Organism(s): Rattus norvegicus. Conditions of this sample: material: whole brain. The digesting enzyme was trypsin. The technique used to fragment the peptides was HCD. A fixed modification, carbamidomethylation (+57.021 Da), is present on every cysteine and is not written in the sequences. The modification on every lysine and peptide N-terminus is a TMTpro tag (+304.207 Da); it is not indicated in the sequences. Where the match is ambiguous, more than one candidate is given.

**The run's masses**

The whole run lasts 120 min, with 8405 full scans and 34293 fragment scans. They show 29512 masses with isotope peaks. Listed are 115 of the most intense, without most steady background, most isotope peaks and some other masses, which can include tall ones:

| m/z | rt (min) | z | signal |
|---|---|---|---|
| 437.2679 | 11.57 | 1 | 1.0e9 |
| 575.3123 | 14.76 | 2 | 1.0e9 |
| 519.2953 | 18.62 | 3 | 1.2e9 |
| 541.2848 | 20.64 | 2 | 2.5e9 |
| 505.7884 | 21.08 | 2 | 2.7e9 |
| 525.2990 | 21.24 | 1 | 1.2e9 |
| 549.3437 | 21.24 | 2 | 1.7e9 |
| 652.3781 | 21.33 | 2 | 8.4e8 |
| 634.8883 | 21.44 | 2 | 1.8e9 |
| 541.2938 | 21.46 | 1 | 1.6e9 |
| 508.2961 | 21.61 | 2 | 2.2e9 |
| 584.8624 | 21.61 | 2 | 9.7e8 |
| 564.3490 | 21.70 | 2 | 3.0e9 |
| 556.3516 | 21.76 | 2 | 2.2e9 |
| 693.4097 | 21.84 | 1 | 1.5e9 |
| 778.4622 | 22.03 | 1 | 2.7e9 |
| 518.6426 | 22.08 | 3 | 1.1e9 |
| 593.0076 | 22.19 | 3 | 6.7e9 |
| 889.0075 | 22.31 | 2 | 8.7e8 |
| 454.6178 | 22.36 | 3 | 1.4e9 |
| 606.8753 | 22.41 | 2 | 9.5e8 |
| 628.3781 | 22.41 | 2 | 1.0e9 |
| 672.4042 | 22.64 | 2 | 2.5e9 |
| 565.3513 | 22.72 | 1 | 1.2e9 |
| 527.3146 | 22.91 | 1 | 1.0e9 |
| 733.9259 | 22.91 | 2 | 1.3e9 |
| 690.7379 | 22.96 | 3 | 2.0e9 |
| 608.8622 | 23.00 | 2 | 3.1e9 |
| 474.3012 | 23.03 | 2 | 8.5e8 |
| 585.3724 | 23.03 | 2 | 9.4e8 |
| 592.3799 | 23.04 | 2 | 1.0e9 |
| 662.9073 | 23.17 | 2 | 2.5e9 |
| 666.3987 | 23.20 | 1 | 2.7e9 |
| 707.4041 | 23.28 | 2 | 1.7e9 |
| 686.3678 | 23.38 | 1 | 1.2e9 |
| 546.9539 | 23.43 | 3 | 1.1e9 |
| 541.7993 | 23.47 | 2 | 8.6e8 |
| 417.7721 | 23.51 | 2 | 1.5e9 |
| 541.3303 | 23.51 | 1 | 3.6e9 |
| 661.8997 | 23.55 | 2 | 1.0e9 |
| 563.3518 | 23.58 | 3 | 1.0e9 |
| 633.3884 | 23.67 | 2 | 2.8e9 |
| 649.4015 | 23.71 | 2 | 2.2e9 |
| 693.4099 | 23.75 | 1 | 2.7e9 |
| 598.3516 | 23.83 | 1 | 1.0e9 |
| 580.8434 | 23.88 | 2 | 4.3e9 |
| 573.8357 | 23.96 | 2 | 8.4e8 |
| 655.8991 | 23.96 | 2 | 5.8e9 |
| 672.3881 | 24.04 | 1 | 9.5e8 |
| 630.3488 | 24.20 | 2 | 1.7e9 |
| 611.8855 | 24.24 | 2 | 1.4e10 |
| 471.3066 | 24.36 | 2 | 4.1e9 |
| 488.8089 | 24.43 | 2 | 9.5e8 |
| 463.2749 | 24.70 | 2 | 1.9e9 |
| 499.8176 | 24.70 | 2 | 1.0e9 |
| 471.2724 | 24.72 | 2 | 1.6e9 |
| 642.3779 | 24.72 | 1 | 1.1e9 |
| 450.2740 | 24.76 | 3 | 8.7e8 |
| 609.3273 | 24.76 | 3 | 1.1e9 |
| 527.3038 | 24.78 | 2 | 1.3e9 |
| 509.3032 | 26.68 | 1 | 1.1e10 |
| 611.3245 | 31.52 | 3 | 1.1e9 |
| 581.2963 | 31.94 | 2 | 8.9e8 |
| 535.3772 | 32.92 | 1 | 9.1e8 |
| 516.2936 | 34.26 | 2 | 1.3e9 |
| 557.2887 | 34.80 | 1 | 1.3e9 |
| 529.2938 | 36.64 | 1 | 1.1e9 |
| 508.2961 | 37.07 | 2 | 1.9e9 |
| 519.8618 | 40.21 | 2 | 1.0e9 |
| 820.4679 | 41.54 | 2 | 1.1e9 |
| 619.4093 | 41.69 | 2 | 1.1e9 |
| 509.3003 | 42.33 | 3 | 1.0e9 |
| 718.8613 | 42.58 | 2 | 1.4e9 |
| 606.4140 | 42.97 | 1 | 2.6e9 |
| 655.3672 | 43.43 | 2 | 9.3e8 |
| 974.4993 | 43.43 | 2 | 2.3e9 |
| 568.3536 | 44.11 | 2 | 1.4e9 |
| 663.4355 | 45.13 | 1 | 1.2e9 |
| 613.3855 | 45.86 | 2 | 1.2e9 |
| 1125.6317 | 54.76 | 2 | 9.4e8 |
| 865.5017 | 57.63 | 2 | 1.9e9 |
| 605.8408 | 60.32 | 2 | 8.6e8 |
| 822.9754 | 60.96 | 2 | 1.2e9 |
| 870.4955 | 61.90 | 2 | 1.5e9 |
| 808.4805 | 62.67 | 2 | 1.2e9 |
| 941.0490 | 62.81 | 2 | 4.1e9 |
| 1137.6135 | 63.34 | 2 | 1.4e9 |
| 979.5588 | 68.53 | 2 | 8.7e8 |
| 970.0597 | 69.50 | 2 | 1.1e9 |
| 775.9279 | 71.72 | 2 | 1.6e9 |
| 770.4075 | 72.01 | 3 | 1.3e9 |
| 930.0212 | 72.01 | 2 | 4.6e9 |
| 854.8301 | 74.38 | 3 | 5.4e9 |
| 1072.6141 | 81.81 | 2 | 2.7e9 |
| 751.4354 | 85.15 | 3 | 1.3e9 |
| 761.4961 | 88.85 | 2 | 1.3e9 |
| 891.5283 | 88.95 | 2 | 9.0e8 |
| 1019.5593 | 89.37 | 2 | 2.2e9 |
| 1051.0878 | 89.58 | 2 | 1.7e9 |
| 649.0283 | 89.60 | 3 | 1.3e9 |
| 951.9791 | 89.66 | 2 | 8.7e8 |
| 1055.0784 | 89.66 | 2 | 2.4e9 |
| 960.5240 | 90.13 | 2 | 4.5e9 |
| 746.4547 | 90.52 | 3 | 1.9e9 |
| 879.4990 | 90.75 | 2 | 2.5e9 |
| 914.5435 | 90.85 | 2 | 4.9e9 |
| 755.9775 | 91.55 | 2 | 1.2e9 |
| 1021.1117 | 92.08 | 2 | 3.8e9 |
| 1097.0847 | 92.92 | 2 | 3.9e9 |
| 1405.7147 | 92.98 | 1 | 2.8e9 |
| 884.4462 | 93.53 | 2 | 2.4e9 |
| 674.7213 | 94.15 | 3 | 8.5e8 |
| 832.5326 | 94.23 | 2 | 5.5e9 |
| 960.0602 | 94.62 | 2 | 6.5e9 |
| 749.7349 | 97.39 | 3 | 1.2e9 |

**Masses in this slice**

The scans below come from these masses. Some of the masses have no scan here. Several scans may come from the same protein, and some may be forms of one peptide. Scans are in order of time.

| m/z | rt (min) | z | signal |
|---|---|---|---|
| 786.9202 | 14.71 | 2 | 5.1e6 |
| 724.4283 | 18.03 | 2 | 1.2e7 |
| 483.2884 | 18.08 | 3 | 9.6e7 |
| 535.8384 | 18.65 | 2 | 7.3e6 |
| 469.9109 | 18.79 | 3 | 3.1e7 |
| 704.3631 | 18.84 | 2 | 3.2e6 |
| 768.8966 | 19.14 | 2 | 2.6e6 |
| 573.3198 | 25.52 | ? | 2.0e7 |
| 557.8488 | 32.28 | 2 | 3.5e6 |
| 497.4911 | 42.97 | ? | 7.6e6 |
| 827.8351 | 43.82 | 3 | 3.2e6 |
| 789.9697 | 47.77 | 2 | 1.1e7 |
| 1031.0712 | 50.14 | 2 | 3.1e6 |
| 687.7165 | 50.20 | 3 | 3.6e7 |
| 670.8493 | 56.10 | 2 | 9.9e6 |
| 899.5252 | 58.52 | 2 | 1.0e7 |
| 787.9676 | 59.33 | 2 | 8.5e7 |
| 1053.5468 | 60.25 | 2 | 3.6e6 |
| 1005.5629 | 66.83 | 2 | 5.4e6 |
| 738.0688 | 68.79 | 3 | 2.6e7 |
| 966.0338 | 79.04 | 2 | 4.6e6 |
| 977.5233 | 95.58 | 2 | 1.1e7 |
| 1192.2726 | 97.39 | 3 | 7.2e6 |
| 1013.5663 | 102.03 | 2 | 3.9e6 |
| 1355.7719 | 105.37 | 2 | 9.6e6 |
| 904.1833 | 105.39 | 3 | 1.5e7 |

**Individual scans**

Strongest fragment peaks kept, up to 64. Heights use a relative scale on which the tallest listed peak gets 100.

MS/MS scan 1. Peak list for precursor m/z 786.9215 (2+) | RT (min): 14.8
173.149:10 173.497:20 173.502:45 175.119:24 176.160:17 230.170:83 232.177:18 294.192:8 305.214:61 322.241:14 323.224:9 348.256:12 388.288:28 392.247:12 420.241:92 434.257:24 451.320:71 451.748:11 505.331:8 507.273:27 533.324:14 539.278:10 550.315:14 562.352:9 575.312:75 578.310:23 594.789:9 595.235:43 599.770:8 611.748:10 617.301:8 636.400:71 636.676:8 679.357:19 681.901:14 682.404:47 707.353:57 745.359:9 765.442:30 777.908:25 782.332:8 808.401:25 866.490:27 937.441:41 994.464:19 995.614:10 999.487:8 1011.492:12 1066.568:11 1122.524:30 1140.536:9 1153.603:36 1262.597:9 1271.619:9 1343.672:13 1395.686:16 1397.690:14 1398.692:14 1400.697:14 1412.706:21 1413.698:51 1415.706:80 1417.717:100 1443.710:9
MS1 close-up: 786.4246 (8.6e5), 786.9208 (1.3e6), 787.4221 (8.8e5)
Proposed peptide: DSAETEGQK - firm, 99%
Fragment ions: whole tag 305.214, a_1 392.247, b_1 420.241, y_1 451.320, b_2 507.273, a_3 550.315, y_2-NH3 562.352, b_3 578.310, y_3 636.400, a_4 679.357, b_4 707.353, y_4 765.442, precursor-H2O²⁺ 777.908, b_5 808.401, y_5 866.490, b_6 937.441, b_7 994.464, y_7 1066.568, b_8 1122.524, y_8 1153.603

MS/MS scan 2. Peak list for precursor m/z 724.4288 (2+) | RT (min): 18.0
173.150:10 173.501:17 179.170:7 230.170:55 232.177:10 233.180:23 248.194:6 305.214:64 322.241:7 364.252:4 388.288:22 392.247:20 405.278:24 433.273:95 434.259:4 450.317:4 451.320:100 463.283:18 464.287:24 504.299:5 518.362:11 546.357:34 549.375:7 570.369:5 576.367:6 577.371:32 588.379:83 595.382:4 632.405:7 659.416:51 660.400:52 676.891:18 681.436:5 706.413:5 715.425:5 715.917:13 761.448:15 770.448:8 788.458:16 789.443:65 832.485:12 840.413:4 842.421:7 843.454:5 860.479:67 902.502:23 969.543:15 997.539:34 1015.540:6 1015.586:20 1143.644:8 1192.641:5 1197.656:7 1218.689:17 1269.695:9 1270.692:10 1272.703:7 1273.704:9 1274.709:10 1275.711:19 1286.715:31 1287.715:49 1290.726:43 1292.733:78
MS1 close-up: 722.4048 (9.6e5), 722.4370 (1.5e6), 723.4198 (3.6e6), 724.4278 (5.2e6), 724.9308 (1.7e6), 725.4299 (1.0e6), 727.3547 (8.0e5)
Proposed peptide: QLNEAHK - firm, 98%
Fragment ions: whole tag 305.214, a_1 405.278, b_1 433.273, y_1 451.320, a_2 518.362, b_2 546.357, y_2-H2O 570.369, y_2 588.379, a_3 632.405, y_3 659.416, b_3 660.400, precursor-H2O²⁺ 715.425, precursor-NH3²⁺ 715.917, a_4 761.448, y_4-H2O 770.448, y_4 788.458, b_4 789.443, a_5 832.485, b_5-NH3 843.454, b_5 860.479, y_5 902.502, a_6 969.543, b_6 997.539, y_6 1015.586

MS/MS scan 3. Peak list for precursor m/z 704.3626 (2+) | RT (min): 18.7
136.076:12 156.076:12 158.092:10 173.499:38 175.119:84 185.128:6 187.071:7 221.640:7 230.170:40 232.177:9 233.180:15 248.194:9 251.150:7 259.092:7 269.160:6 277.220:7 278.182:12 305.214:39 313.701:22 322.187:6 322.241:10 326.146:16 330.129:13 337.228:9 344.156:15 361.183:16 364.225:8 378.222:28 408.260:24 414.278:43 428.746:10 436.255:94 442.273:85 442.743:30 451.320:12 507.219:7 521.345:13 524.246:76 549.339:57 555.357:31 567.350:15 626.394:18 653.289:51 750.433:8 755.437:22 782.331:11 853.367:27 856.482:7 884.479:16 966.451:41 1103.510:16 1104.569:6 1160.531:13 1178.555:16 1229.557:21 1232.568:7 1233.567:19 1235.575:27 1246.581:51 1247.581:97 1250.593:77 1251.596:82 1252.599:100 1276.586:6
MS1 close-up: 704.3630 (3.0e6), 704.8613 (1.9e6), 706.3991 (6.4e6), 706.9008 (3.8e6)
Proposed peptide: HLAEEYGER - firm, 99%
Fragment ions: imm(Y) 136.076, y_1-NH3 158.092, y_1 175.119, whole tag 305.214, internal AEE 330.129, y_3-NH3 344.156, y_3 361.183, b_4²⁺ 378.222, a_1 414.278, b_1 442.273, b_5²⁺ 442.743, y_4-NH3 507.219, y_4 524.246, b_2 555.357, b_3 626.394, y_5 653.289, b_4 755.437, y_6 782.331, y_7 853.367, a_5 856.482, b_5 884.479, y_8 966.451, b_7 1104.569

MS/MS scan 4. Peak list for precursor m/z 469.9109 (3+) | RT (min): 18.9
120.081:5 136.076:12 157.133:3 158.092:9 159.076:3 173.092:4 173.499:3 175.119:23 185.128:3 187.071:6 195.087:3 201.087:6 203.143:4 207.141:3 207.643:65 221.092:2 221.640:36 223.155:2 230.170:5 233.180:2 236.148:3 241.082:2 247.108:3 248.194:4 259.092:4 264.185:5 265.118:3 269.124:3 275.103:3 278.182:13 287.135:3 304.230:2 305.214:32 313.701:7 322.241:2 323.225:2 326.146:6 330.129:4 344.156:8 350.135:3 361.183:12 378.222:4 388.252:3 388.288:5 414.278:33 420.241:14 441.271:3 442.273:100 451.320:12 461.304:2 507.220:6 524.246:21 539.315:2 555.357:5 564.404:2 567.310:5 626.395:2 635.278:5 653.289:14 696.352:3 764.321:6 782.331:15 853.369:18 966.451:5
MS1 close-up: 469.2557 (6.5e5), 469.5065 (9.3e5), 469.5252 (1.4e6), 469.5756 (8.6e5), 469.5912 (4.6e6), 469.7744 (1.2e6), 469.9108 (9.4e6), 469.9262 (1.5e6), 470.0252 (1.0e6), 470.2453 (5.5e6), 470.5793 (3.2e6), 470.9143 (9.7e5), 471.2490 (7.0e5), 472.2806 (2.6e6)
Same neutral mass as scan 3, at another charge and at about the same time. Recurring here: scan 3's b_4²⁺, y_1, y_3, y_4, y_5, y_6, y_7 and y_8.
Proposed peptide: HLAEEYGER - firm, 99%
Fragment ions: imm(Y) 136.076, internal LA-CO 157.133, y_1-NH3 158.092, internal GE-CO 159.076, internal AE-CO 173.092, y_1 175.119, internal LA 185.128, internal GE 187.071, internal AE 201.087, internal YG 221.092, b_1²⁺ 221.640, internal EE-H2O 241.082, internal EE 259.092, b_2²⁺ 278.182, y_2-NH3 287.135, whole tag 305.214, b_3²⁺ 313.701, internal AEE 330.129, y_3-NH3 344.156, internal EYG 350.135, y_3 361.183, b_4²⁺ 378.222, a_1 414.278, b_1 442.273, y_4-NH3 507.220, y_4 524.246, b_2 555.357, b_3 626.395, y_5-H2O 635.278, y_5 653.289, y_6-H2O 764.321, y_6 782.331, y_7 853.369, y_8 966.451

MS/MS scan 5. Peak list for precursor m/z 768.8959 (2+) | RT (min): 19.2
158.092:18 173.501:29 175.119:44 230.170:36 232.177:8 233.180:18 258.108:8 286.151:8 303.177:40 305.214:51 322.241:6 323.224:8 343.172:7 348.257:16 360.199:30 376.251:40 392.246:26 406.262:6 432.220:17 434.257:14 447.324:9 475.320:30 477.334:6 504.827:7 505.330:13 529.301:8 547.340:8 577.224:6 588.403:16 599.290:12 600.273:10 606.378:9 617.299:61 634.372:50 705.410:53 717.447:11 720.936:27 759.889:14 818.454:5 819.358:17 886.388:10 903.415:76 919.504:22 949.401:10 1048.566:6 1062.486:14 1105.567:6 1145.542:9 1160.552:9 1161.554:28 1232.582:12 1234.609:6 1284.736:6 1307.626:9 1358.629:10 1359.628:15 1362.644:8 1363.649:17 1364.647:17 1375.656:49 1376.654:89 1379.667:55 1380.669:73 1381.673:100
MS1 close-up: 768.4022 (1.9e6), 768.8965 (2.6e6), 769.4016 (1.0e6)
Proposed peptide: SLEPSTGEEQR - firm, 99%
Fragment ions: y_1-NH3 158.092, y_1 175.119, y_2-NH3 286.151, y_2 303.177, whole tag 305.214, b_1 392.246, y_3 432.220, a_2 477.334, b_2 505.330, y_5-H2O 600.273, a_3 606.378, b_3 634.372, precursor-H2O²⁺ 759.889, b_5 818.454, y_8-NH3 886.388, y_8 903.415, b_6 919.504, b_8 1105.567, y_10 1145.542, b_9 1234.609
Probable second peptide in the scan: AVIESDQEQGR, 2+, precursor 768.40. Ions: y_3 360.199, b_2 475.320, b_3 588.403, y_5 617.299, b_4 717.447, y_7 819.358, y_10 1160.552

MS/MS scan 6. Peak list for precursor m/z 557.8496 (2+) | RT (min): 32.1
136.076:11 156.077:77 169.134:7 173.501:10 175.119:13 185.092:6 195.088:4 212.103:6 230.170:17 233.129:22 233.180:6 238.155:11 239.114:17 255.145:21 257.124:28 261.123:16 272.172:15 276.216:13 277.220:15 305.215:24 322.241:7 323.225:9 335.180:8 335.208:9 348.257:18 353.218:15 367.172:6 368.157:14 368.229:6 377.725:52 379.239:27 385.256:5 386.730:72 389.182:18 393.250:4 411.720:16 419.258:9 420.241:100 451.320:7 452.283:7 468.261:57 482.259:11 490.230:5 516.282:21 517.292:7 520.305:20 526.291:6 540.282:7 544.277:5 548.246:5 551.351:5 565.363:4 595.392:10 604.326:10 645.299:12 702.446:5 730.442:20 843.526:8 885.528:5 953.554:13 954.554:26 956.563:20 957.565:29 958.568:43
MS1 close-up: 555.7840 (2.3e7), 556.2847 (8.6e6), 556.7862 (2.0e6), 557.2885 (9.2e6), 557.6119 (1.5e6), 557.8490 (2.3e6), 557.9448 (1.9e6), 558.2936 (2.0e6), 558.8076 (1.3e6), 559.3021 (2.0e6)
Proposed peptide: NTPILPR - good, 90%
Fragment ions: y_1 175.119, y_2-NH3 255.145, y_2 272.172, whole tag 305.215, y_3-NH3 368.229, y_3 385.256, b_1 419.258, b_2 520.305, y_5 595.392, a_4 702.446, b_4 730.442, b_5 843.526

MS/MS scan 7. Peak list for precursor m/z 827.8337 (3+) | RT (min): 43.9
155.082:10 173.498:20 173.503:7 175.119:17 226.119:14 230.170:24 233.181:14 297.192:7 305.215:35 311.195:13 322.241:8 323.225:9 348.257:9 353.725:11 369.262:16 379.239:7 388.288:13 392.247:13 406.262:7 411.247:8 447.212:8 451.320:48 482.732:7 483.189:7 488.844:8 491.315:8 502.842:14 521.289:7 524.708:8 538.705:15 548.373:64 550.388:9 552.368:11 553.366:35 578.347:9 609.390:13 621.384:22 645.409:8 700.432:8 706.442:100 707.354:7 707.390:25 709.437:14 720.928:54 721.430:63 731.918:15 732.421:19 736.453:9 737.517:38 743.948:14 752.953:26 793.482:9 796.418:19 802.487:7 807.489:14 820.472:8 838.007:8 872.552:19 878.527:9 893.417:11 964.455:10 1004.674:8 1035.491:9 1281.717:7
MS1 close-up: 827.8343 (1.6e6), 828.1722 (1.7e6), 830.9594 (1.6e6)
Proposed peptide: KPGLTPSQSVATPGTK - firm, 99%
Fragment ions: whole tag 305.215, y_4²⁺ 353.725, b_1²⁺ 369.262, y_1 451.320, b_4²⁺ 502.842, y_2 552.368, b_5²⁺ 553.366, y_3 609.390, b_7²⁺ 645.409, b_8-H2O²⁺ 700.432, y_4 706.442, b_8²⁺ 709.437, b_1 737.517, b_9-H2O²⁺ 743.948, b_9²⁺ 752.953, b_10-H2O²⁺ 793.482, b_10²⁺ 802.487, y_5 807.489, b_11²⁺ 838.007, y_6 878.527, b_4 1004.674

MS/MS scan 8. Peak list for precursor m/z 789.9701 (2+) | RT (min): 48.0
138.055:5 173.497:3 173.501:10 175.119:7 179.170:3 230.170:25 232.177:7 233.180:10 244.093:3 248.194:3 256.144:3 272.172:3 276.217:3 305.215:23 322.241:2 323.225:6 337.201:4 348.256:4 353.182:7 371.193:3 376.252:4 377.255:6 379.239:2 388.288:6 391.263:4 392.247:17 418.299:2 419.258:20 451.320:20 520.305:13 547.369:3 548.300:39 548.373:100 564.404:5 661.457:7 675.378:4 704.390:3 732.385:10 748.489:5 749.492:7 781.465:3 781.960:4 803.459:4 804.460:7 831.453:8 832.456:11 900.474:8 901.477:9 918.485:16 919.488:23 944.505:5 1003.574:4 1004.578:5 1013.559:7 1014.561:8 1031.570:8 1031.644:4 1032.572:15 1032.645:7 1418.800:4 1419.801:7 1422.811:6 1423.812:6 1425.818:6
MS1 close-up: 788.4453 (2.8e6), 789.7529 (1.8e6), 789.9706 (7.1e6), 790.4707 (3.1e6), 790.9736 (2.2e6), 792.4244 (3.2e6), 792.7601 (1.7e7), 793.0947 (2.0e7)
Proposed peptide: NEPSVSIPK - firm, 99%
Fragment ions: whole tag 305.215, internal PSVS 371.193, a_1 391.263, b_1 419.258, y_1 451.320, a_2 520.305, b_2 548.300, y_2 548.373, y_3 661.457, a_4 704.390, b_4 732.385, y_4 748.489, precursor-NH3²⁺ 781.465, precursor-NH3²⁺ 13C 781.960, a_5 803.459, b_5 831.453, b_6-H2O 900.474, b_6 918.485, a_7 1003.574, b_7-H2O 1013.559, b_7-H2O 13C 1014.561, b_7 1031.570, y_7 1031.644

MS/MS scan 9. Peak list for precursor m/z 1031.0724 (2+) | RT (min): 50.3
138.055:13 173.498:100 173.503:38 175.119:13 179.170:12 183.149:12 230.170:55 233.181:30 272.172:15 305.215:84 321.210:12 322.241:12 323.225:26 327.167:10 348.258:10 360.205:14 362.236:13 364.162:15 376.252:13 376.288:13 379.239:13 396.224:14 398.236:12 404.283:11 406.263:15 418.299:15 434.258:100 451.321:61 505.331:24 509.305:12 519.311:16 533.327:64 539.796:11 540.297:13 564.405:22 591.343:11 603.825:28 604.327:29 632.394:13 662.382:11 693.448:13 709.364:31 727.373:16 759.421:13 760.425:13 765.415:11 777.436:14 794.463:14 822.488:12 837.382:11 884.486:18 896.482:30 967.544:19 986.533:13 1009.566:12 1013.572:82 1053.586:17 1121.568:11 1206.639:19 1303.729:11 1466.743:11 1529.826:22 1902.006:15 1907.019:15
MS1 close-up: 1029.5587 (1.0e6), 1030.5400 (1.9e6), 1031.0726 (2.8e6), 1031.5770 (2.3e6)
Proposed peptide: EVPEHITEEELK - firm, 99%
Fragment ions: whole tag 305.215, internal PEH 364.162, a_1 406.263, b_1 434.258, y_1 451.321, a_2 505.331, b_2 533.327, y_2 564.405, y_3 693.448, b_4 759.421, y_4 822.488, b_5 896.482, b_6 1009.566

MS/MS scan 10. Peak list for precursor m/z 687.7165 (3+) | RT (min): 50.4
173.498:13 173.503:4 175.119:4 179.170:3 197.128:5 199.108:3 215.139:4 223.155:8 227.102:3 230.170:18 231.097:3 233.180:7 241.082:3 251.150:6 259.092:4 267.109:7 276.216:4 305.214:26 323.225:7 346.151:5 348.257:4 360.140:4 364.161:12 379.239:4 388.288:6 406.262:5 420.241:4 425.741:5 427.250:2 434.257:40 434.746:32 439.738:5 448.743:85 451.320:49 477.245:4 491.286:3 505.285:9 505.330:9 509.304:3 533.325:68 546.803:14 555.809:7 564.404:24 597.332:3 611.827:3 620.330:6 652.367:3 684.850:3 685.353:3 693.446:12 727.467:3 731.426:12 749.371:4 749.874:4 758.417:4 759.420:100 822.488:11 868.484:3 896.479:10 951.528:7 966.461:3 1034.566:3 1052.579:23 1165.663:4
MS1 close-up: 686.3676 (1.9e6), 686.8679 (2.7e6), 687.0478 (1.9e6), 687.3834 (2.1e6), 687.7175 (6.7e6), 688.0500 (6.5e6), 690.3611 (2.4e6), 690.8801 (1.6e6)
Same neutral mass as scan 9, at another charge and at about the same time. Recurring here: that scan's b_1, b_2, b_4, b_5, y_1, y_2, y_3 and y_4.
Proposed peptide: EVPEHITEEELK - firm, 99%
Fragment ions: internal VP 197.128, internal PE-CO 199.108, internal IT 215.139, internal HI-CO 223.155, internal PE 227.102, internal TE 231.097, internal EE-H2O 241.082, internal HI 251.150, internal EE 259.092, internal EH 267.109, whole tag 305.214, internal PEH-H2O 346.151, internal TEE 360.140, internal PEH 364.161, a_1 406.262, b_1 434.257, b_5-H2O²⁺ 439.738, b_5²⁺ 448.743, y_1 451.320, internal PEHI 477.245, b_6²⁺ 505.285, a_2 505.330, b_2 533.325, b_7-H2O²⁺ 546.803, b_7²⁺ 555.809, y_2 564.404, b_8²⁺ 620.330, b_9²⁺ 684.850, b_9²⁺ 13C 685.353, y_3 693.446, a_4 731.426, b_10²⁺ 749.371, b_10²⁺ 13C 749.874, b_4 759.420, y_4 822.488, a_5 868.484, b_5 896.479, y_5 951.528, y_6-H2O 1034.566, y_6 1052.579, y_7 1165.663

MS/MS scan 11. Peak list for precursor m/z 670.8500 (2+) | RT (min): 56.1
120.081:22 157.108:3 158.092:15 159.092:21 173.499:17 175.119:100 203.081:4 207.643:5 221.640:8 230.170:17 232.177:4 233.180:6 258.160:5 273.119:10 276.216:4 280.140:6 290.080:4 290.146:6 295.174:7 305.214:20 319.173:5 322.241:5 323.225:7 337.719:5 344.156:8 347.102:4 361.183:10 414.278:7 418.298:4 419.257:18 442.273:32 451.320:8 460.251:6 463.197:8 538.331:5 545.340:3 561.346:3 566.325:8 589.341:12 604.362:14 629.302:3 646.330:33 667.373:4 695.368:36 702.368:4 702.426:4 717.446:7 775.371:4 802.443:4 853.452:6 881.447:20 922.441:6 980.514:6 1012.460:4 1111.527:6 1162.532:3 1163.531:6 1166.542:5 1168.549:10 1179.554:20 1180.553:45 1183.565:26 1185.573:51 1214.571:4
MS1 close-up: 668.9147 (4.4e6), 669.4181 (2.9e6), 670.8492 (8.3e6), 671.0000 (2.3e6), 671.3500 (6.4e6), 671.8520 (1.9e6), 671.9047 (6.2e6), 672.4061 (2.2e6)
Proposed peptide: NFEWVADR - firm, 99%
Fragment ions: imm(F) 120.081, y_1-H2O 157.108, y_1-NH3 158.092, imm(W) 159.092, y_1 175.119, y_2-NH3 273.119, y_2 290.146, whole tag 305.214, y_3-NH3 344.156, y_3 361.183, b_1 419.257, y_4 460.251, internal FEW 463.197, a_2 538.331, b_2 566.325, y_5-NH3 629.302, y_5 646.330, a_3 667.373, b_3 695.368, y_6 775.371, a_4 853.452, b_4 881.447, y_7 922.441, b_5 980.514

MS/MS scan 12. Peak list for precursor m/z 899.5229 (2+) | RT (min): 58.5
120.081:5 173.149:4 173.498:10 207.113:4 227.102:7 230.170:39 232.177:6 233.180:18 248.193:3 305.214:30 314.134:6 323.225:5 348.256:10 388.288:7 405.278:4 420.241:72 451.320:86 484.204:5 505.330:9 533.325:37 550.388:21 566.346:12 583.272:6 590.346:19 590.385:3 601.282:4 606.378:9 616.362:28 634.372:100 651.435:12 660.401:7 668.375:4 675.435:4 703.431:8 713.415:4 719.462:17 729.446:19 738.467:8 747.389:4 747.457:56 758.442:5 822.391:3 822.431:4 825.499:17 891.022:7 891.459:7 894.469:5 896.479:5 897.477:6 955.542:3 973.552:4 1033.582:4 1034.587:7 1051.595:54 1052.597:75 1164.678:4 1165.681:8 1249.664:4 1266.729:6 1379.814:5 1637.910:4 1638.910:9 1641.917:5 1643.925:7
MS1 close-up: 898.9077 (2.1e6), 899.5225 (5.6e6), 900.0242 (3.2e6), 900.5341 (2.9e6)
Proposed peptide: DLTIPESSTVK - firm, 99%
Fragment ions: internal PE 227.102, whole tag 305.214, internal PES 314.134, b_1 420.241, y_1 451.320, a_2 505.330, b_2 533.325, y_2 550.388, internal PESSTV 601.282, a_3 606.378, b_3-H2O 616.362, b_3 634.372, y_3 651.435, a_4 719.462, b_4-H2O 729.446, y_4 738.467, b_4 747.457, y_5 825.499, b_6-H2O 955.542, b_6 973.552, y_7-H2O 1033.582, y_7 1051.595, y_8 1164.678

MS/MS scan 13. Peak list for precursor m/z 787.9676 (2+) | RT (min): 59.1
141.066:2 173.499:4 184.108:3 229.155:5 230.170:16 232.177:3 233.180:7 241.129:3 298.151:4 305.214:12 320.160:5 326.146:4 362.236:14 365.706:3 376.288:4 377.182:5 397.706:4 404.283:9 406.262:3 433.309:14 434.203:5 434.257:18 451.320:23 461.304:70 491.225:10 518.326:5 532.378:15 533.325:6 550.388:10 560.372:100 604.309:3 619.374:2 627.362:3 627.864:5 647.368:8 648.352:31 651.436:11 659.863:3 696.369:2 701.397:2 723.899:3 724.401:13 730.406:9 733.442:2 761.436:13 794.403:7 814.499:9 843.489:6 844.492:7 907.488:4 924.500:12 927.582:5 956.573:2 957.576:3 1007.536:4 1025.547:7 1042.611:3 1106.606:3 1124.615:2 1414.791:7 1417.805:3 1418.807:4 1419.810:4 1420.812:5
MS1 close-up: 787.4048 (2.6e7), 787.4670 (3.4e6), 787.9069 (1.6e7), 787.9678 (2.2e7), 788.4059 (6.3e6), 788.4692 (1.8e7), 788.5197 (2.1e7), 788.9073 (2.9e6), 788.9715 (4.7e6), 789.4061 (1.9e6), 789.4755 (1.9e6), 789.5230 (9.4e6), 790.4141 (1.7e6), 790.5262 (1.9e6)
Proposed peptide: EVDIYTVK - firm, 99%
Fragment ions: whole tag 305.214, a_1 406.262, y_1-H2O 433.309, b_1 434.257, y_1 451.320, y_2-H2O 532.378, b_2 533.325, y_2 550.388, b_3 648.352, y_3 651.436, a_4 733.442, b_4 761.436, y_4 814.499, b_5 924.500, y_5 927.582, b_6-H2O 1007.536, b_6 1025.547, y_6 1042.611, b_7-H2O 1106.606, b_7 1124.615

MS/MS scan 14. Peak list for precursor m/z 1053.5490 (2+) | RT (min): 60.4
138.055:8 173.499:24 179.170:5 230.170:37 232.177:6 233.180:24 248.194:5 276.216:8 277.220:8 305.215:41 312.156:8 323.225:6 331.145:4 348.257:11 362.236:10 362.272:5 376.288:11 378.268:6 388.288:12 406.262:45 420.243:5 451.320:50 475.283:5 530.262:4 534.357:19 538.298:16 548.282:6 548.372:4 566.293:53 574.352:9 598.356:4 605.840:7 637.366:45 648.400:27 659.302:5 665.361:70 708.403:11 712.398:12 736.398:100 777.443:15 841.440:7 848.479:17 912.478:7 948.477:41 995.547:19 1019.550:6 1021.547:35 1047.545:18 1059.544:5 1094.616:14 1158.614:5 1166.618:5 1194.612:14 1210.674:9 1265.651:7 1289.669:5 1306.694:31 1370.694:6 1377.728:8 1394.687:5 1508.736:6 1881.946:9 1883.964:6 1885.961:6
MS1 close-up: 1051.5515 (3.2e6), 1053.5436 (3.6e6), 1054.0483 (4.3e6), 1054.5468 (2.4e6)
Proposed peptide: TCVAPDVFAENM[Oxidation]K - firm, 99%
Fragment ions: whole tag 305.215, internal PDV 312.156, internal CVA 331.145, a_1 378.268, b_1 406.262, y_1 451.320, internal PDVFA 530.262, y_2-CH4SO 534.357, a_2 538.298, b_2-H2O 548.282, b_2 566.293, y_2 598.356, a_3 637.366, y_3-CH4SO 648.400, internal PDVFAE 659.302, b_3 665.361, a_4 708.403, y_3 712.398, b_4 736.398, y_4-CH4SO 777.443, y_4 841.440, y_5-CH4SO 848.479, y_5 912.478, b_6 948.477, y_6-CH4SO 995.547, a_7 1019.550, precursor-CH4SO²⁺ 1021.547, b_7 1047.545, y_6 1059.544, y_7-CH4SO 1094.616, y_7 1158.614, a_8 1166.618, b_8 1194.612, b_9 1265.651, y_9-CH4SO 1306.694, y_9 1370.694, y_10-CH4SO 1377.728, b_10 1394.687, b_11 1508.736

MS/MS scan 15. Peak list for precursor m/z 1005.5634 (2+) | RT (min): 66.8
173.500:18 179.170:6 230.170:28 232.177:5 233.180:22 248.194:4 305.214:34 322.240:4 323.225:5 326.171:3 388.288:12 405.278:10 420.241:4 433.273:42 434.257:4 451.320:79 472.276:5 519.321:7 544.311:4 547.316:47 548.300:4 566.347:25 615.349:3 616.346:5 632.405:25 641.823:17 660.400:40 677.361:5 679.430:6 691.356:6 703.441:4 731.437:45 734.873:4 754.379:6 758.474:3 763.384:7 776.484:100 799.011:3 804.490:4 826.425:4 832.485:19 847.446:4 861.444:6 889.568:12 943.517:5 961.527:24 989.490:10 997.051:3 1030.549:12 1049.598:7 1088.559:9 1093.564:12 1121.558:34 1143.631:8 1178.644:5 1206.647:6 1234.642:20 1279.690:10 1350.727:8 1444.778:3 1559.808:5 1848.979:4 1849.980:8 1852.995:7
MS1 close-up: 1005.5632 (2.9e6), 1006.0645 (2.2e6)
Proposed peptide: QNLATECLPLDK - firm, 99%
Fragment ions: whole tag 305.214, internal PLD 326.171, a_1 405.278, b_1 433.273, y_1 451.320, a_2 519.321, b_2 547.316, y_2 566.347, a_3 632.405, b_3 660.400, y_3 679.430, a_4 703.441, b_4 731.437, y_4-H2O 758.474, y_4 776.484, a_5 804.490, b_5 832.485, y_5 889.568, b_6-H2O 943.517, b_6 961.527, precursor-NH3²⁺ 997.051, y_6 1049.598, a_7 1093.564, b_7 1121.558, y_7 1178.644, a_8 1206.647, b_8 1234.642, y_8 1279.690, y_9 1350.727, b_10 1444.778, b_11 1559.808

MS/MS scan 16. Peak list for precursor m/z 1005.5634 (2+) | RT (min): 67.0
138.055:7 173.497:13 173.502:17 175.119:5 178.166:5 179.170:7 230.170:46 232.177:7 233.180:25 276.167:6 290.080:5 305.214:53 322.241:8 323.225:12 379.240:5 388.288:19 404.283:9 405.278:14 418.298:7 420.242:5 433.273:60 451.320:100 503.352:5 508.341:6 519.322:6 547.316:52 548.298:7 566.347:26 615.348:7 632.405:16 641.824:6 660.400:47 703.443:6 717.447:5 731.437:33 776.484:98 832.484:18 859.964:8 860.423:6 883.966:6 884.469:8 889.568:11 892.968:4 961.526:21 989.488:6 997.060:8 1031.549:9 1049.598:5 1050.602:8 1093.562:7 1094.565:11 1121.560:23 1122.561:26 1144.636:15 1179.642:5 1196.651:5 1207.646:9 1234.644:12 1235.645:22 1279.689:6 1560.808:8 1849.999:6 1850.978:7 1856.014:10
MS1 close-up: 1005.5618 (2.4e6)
The same precursor as scan 15 and at about the same time. The peaks in common include that scan's b_7, b_8, y_1, y_2, y_4, y_5, y_6 and y_8.
Proposed peptide: QNLATECLPLDK - firm, 99%
Fragment ions: internal EC 290.080, whole tag 305.214, a_1 405.278, b_1 433.273, y_1 451.320, a_2 519.322, b_2 547.316, y_2 566.347, a_3 632.405, b_3 660.400, a_4 703.443, b_4 731.437, y_4 776.484, b_5 832.484, y_5 889.568, b_6 961.526, y_6 1049.598, a_7 1093.562, b_7 1121.560, b_7 13C 1122.561, b_8 1234.644, y_8 1279.689

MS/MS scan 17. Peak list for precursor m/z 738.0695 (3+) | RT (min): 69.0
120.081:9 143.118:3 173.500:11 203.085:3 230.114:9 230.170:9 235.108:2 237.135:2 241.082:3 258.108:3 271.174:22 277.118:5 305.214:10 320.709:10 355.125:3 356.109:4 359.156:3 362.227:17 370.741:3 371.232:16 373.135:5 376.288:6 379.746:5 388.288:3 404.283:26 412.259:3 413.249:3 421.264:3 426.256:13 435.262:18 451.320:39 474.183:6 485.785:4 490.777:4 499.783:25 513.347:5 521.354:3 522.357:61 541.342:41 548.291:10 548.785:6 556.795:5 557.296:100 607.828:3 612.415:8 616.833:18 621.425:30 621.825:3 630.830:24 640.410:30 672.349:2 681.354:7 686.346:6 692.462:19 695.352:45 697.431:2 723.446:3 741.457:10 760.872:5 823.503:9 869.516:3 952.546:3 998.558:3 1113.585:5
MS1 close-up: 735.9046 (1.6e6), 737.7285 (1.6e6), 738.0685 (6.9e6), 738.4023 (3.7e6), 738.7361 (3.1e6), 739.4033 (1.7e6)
Proposed peptide: VHVTQEDFEMAVAK - firm, 99%
Fragment ions: imm(F) 120.081, internal MA 203.085, internal TQ 230.114, internal HV 237.135, internal QE 258.108, b_2²⁺ 271.174, internal FE 277.118, whole tag 305.214, b_3²⁺ 320.709, internal QED-H2O 355.125, internal TQE 359.156, b_4-H2O²⁺ 362.227, b_4²⁺ 371.232, internal QED 373.135, a_1 376.288, b_1 404.283, y_5²⁺ 412.259, b_5-H2O²⁺ 426.256, b_5²⁺ 435.262, y_1 451.320, internal TQED 474.183, b_6-H2O²⁺ 490.777, b_6²⁺ 499.783, a_2 513.347, y_2 522.357, b_2 541.342, b_7-H2O²⁺ 548.291, b_7-NH3²⁺ 548.785, b_7²⁺ 557.296, y_8²⁺ 607.828, a_3 612.415, y_3 621.425, b_8-H2O²⁺ 621.825, b_8²⁺ 630.830, b_3 640.410, y_9²⁺ 672.349, b_9-H2O²⁺ 686.346, y_4 692.462, b_9²⁺ 695.352, b_4-H2O 723.446, b_4 741.457, b_10²⁺ 760.872, y_5 823.503, b_5 869.516, y_6 952.546, b_6 998.558, b_7 1113.585

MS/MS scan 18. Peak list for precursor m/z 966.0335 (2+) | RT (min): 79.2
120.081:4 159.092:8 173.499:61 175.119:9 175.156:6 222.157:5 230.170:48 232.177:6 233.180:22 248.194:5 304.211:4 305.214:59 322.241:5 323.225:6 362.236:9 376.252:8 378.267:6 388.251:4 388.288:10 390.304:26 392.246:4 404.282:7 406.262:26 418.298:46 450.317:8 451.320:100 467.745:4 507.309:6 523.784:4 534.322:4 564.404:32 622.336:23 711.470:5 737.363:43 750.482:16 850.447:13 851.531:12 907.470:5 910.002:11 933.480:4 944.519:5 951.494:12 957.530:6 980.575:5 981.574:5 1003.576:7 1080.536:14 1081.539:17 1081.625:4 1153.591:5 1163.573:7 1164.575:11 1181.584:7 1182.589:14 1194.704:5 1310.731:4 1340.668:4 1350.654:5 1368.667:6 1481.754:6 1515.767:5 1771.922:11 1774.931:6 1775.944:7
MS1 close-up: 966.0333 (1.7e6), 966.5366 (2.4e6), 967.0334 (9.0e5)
Proposed peptide: TTDDLTETWLK - firm, 99%
Fragment ions: imm(W) 159.092, whole tag 305.214, a_1 378.267, b_1 406.262, y_1 451.320, b_2 507.309, y_2 564.404, b_3 622.336, b_4 737.363, y_3 750.482, b_5 850.447, y_4 851.531, b_6-H2O 933.480, b_6 951.494, y_5 980.575, y_5 13C 981.574, b_7 1080.536, b_7 13C 1081.539, y_6 1081.625, a_8 1153.591, b_8-H2O 1163.573, b_8 1181.584, y_7 1194.704

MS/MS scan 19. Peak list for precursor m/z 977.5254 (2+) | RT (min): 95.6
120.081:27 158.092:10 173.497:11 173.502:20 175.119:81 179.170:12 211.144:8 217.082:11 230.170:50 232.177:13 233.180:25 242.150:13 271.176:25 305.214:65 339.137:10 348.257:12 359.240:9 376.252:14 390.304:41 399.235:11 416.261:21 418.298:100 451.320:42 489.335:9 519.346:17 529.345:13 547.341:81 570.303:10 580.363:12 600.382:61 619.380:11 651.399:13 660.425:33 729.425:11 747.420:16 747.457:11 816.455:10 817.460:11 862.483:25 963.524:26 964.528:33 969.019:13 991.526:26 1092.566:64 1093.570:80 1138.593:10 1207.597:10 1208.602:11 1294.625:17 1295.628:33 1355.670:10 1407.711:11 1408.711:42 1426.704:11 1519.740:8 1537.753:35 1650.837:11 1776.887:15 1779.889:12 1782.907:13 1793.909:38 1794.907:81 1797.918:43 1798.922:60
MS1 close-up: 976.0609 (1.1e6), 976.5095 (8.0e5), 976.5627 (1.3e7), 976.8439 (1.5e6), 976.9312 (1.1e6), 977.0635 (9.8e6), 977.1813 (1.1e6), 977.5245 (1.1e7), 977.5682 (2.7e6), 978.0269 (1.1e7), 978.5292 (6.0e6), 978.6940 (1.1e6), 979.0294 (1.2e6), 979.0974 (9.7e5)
Proposed peptide: LEISDEFSEAIGALR - firm, 99%
Fragment ions: imm(F) 120.081, y_1-NH3 158.092, y_1 175.119, internal SE 217.082, internal AIG 242.150, y_2-NH3 271.176, whole tag 305.214, y_3 359.240, a_1 390.304, y_4-NH3 399.235, y_4 416.261, b_1 418.298, a_2 519.346, y_5 529.345, b_2 547.341, y_6 600.382, b_3 660.425, y_7 729.425, b_4 747.457, y_8 816.455, b_5 862.483, y_9 963.524, precursor-NH3²⁺ 969.019, b_6 991.526, y_10 1092.566, y_10 13C 1093.570, b_7 1138.593, y_11 1207.597, y_11 13C 1208.602, y_12 1294.625, y_13 1407.711

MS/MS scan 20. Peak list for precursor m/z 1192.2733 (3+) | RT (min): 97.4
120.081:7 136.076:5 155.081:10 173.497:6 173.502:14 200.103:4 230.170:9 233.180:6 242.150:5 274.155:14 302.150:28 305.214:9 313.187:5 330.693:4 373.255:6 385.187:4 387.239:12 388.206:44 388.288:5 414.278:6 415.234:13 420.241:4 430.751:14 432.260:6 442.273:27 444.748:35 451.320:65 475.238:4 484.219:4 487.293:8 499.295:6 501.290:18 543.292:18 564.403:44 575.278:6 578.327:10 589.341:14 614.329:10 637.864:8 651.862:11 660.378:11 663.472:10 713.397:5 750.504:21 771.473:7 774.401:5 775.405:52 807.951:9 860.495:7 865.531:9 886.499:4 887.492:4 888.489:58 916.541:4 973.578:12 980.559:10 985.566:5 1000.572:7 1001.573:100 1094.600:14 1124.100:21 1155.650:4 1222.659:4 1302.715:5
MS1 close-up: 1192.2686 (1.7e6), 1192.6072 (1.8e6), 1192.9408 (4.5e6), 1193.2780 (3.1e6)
Proposed peptide: HFADLLPGFLQAVNDSCYQNDDSVLK - firm, 99%
Fragment ions: imm(F) 120.081, imm(Y) 136.076, internal PG 155.081, internal QA 200.103, internal LQ 242.150, internal PGF 302.150, whole tag 305.214, internal LQA 313.187, b_3²⁺ 330.693, b_4²⁺ 388.206, a_1 414.278, internal LPGF 415.234, b_1 442.273, b_5²⁺ 444.748, y_1 451.320, b_6²⁺ 501.290, internal PGFLQ 543.292, y_2 564.403, b_8²⁺ 578.327, b_2 589.341, internal PGFLQA 614.329, b_9²⁺ 651.862, b_3 660.378, y_3 663.472, y_4 750.504, b_4 775.405, b_12²⁺ 807.951, a_5 860.495, y_5 865.531, b_5 888.489, a_6 973.578, y_6 980.559, b_6 1001.573, y_7 1094.600, b_8 1155.650, y_8 1222.659, b_9 1302.715

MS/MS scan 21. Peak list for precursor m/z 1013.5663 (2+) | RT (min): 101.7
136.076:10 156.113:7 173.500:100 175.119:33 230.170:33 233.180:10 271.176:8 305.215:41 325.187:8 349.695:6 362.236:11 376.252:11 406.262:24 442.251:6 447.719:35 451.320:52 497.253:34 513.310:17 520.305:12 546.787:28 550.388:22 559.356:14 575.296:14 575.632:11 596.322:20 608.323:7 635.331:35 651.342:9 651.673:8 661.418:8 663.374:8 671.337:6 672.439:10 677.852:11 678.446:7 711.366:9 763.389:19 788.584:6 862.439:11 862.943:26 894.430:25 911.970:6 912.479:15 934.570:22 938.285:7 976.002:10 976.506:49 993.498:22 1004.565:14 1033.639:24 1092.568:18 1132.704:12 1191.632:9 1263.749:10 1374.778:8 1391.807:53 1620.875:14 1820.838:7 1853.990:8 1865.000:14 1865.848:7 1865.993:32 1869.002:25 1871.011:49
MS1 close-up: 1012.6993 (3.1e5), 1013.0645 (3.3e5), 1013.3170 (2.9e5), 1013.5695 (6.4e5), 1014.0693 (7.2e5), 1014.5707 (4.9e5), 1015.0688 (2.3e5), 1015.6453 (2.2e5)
Proposed peptide: TNDQMVVVYLASLIR - firm, 99%
Fragment ions: imm(Y) 136.076, y_1 175.119, y_2-NH3 271.176, whole tag 305.215, b_1 406.262, b_2 520.305, y_5 559.356, b_3 635.331, y_6 672.439, b_4 763.389, b_5 894.430, y_8 934.570, b_6 993.498, precursor-H2O²⁺ 1004.565, y_9 1033.639, b_7 1092.568, y_10 1132.704, b_8 1191.632, y_11 1263.749, y_12-NH3 1374.778, y_12 1391.807, y_14 1620.875

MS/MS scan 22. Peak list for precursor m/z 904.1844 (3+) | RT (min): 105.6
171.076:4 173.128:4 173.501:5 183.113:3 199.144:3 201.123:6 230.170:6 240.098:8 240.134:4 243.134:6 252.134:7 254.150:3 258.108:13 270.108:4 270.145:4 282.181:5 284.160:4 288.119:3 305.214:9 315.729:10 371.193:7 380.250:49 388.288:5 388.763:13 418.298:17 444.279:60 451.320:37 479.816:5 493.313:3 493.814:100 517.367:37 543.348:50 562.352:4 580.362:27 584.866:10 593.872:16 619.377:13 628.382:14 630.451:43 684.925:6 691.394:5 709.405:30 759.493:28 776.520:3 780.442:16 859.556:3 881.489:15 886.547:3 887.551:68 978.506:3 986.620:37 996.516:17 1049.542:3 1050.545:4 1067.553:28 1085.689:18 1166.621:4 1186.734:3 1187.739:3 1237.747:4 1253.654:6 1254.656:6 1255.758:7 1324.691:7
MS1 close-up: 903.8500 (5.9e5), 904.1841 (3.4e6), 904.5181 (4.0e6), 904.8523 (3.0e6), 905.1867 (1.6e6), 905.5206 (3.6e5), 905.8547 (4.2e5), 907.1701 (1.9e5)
Proposed peptide: LVLEQVVTSIASVADTAEEK - firm, 99%
Fragment ions: internal VT-CO 173.128, internal VT-H2O 183.113, internal VV 199.144, internal VT 201.123, internal EQ-H2O 240.098, internal LE 243.134, internal EQ 258.108, internal ADT-H2O 270.108, internal ADT 288.119, whole tag 305.214, internal LEQ 371.193, b_1 418.298, y_1 451.320, b_2 517.367, y_2-H2O 562.352, y_2 580.362, b_3 630.451, y_3-H2O 691.394, y_3 709.405, b_4 759.493, y_4 780.442, a_5 859.556, y_5 881.489, b_5 887.551, y_6-H2O 978.506, b_6 986.620, y_6 996.516, y_7-H2O 1049.542, y_7-H2O 13C 1050.545, y_7 1067.553, b_7 1085.689, y_8 1166.621, b_8 1186.734, b_8 13C 1187.739, y_9 1253.654, y_9 13C 1254.656, b_9-H2O 1255.758, y_10 1324.691

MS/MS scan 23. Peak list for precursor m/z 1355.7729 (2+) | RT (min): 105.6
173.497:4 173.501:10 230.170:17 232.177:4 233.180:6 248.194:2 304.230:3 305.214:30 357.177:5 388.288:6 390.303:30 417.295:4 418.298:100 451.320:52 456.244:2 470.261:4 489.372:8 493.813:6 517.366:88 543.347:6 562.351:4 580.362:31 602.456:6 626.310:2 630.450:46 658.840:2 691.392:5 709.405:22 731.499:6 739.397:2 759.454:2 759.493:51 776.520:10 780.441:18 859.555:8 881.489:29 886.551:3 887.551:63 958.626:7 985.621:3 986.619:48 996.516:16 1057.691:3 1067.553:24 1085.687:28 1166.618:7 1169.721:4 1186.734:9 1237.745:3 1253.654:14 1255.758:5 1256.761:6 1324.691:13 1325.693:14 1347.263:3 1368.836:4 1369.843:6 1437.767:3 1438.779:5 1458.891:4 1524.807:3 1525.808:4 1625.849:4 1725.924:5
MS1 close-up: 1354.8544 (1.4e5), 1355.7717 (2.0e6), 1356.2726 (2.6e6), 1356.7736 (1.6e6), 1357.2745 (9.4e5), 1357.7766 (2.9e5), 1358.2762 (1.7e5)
The same neutral mass as scan 22, in a different charge state and at about the same time. Shared peaks include that scan's y_3, y_4, y_5, y_6, y_7, y_8, y_9 and y_10.
Proposed peptide: LVLEQVVTSIASVADTAEEK - firm, 99%
Fragment ions: whole tag 305.214, internal EQV 357.177, a_1 390.303, b_1 418.298, y_1 451.320, internal EQVV 456.244, internal VLEQ 470.261, a_2 489.372, b_2 517.366, y_2-H2O 562.351, y_2 580.362, a_3 602.456, b_3 630.450, y_3-H2O 691.392, y_3 709.405, a_4 731.499, b_4 759.493, y_4 780.441, a_5 859.555, y_5 881.489, b_5 887.551, a_6 958.626, b_6 986.619, y_6 996.516, a_7 1057.691, y_7 1067.553, b_7 1085.687, y_8 1166.618, b_8 1186.734, y_9 1253.654, b_9-H2O 1255.758, b_9-H2O 13C 1256.761, y_10 1324.691, y_10 13C 1325.693, precursor-NH3²⁺ 1347.263, b_10-H2O 1368.836, b_10-H2O 13C 1369.843, y_11 1437.767, y_12 1524.807, y_12 13C 1525.808, y_13 1625.849

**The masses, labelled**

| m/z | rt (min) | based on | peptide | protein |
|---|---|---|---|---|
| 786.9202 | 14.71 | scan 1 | DSAETEGQK | Prrc2c |
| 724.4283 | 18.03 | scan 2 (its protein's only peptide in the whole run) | QLNEAHK | Ipo7 (rests on one peptide) |
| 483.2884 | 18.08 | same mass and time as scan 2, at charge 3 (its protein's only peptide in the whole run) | QLNEAHK | Ipo7 (rests on one peptide) |
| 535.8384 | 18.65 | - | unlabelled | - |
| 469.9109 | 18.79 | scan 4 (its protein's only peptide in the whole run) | HLAEEYGER | Wdr44 (rests on one peptide) |
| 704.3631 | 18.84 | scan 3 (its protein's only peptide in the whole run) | HLAEEYGER | Wdr44 (rests on one peptide) |
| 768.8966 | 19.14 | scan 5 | SLEPSTGEEQR | Trmt10c |
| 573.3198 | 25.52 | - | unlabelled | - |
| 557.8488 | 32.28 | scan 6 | NTPILPR | Nceh1 |
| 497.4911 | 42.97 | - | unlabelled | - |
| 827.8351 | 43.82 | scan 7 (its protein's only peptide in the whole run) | KPGLTPSQSVATPGTK | Cttnbp2nl (rests on one peptide) |
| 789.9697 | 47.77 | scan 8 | NEPSVSIPK | Prrc2c |
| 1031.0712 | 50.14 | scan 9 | EVPEHITEEELK | Trmt10c |
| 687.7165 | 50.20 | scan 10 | EVPEHITEEELK | Trmt10c |
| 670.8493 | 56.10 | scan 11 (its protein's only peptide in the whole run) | NFEWVADR | Paics (rests on one peptide) |
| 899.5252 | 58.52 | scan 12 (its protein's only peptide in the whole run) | DLTIPESSTVK | Glyr1 (rests on one peptide) |
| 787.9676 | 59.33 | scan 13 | EVDIYTVK | Prmt1 |
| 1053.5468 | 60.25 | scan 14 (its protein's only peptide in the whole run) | TCVAPDVFAENM[Oxidation]K | Hmgcs1 (rests on one peptide) |
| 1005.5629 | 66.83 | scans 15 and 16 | QNLATECLPLDK | Trmt10c |
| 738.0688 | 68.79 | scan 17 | VHVTQEDFEMAVAK | Psmc5 |
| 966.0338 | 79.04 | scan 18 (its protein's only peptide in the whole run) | TTDDLTETWLK | Gmfg (rests on one peptide) |
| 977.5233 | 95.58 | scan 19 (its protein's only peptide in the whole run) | LEISDEFSEAIGALR | Ehd2 (rests on one peptide) |
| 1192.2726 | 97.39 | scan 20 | HFADLLPGFLQAVNDSCYQNDDSVLK | Ipo5 |
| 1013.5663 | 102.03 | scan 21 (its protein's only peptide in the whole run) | TNDQMVVVYLASLIR | Psmd7 (rests on one peptide) |
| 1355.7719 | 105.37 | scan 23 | LVLEQVVTSIASVADTAEEK | Ipo5 |
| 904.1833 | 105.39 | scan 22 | LVLEQVVTSIASVADTAEEK | Ipo5 |

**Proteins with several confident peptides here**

- Scans 1 and 8: 2 peptides of Proline-rich coiled-coil 2C (Prrc2c, A0ABK0LXS5). These scans cover residues 856-864 and 931-939 of its 2864 residues.
- Scans 5, 9, 10, 15 and 16: 3 peptides of tRNA methyltransferase 10 homolog C (Trmt10c, Q5U2R4). These scans cover residues 102-113, 160-170 and 324-335 of its 414 residues.
- Scans 20, 22 and 23: 2 peptides of Importin 5 (Ipo5, A0ABK0LAL4). These scans cover residues 358-383 and 652-671 of its 1242 residues.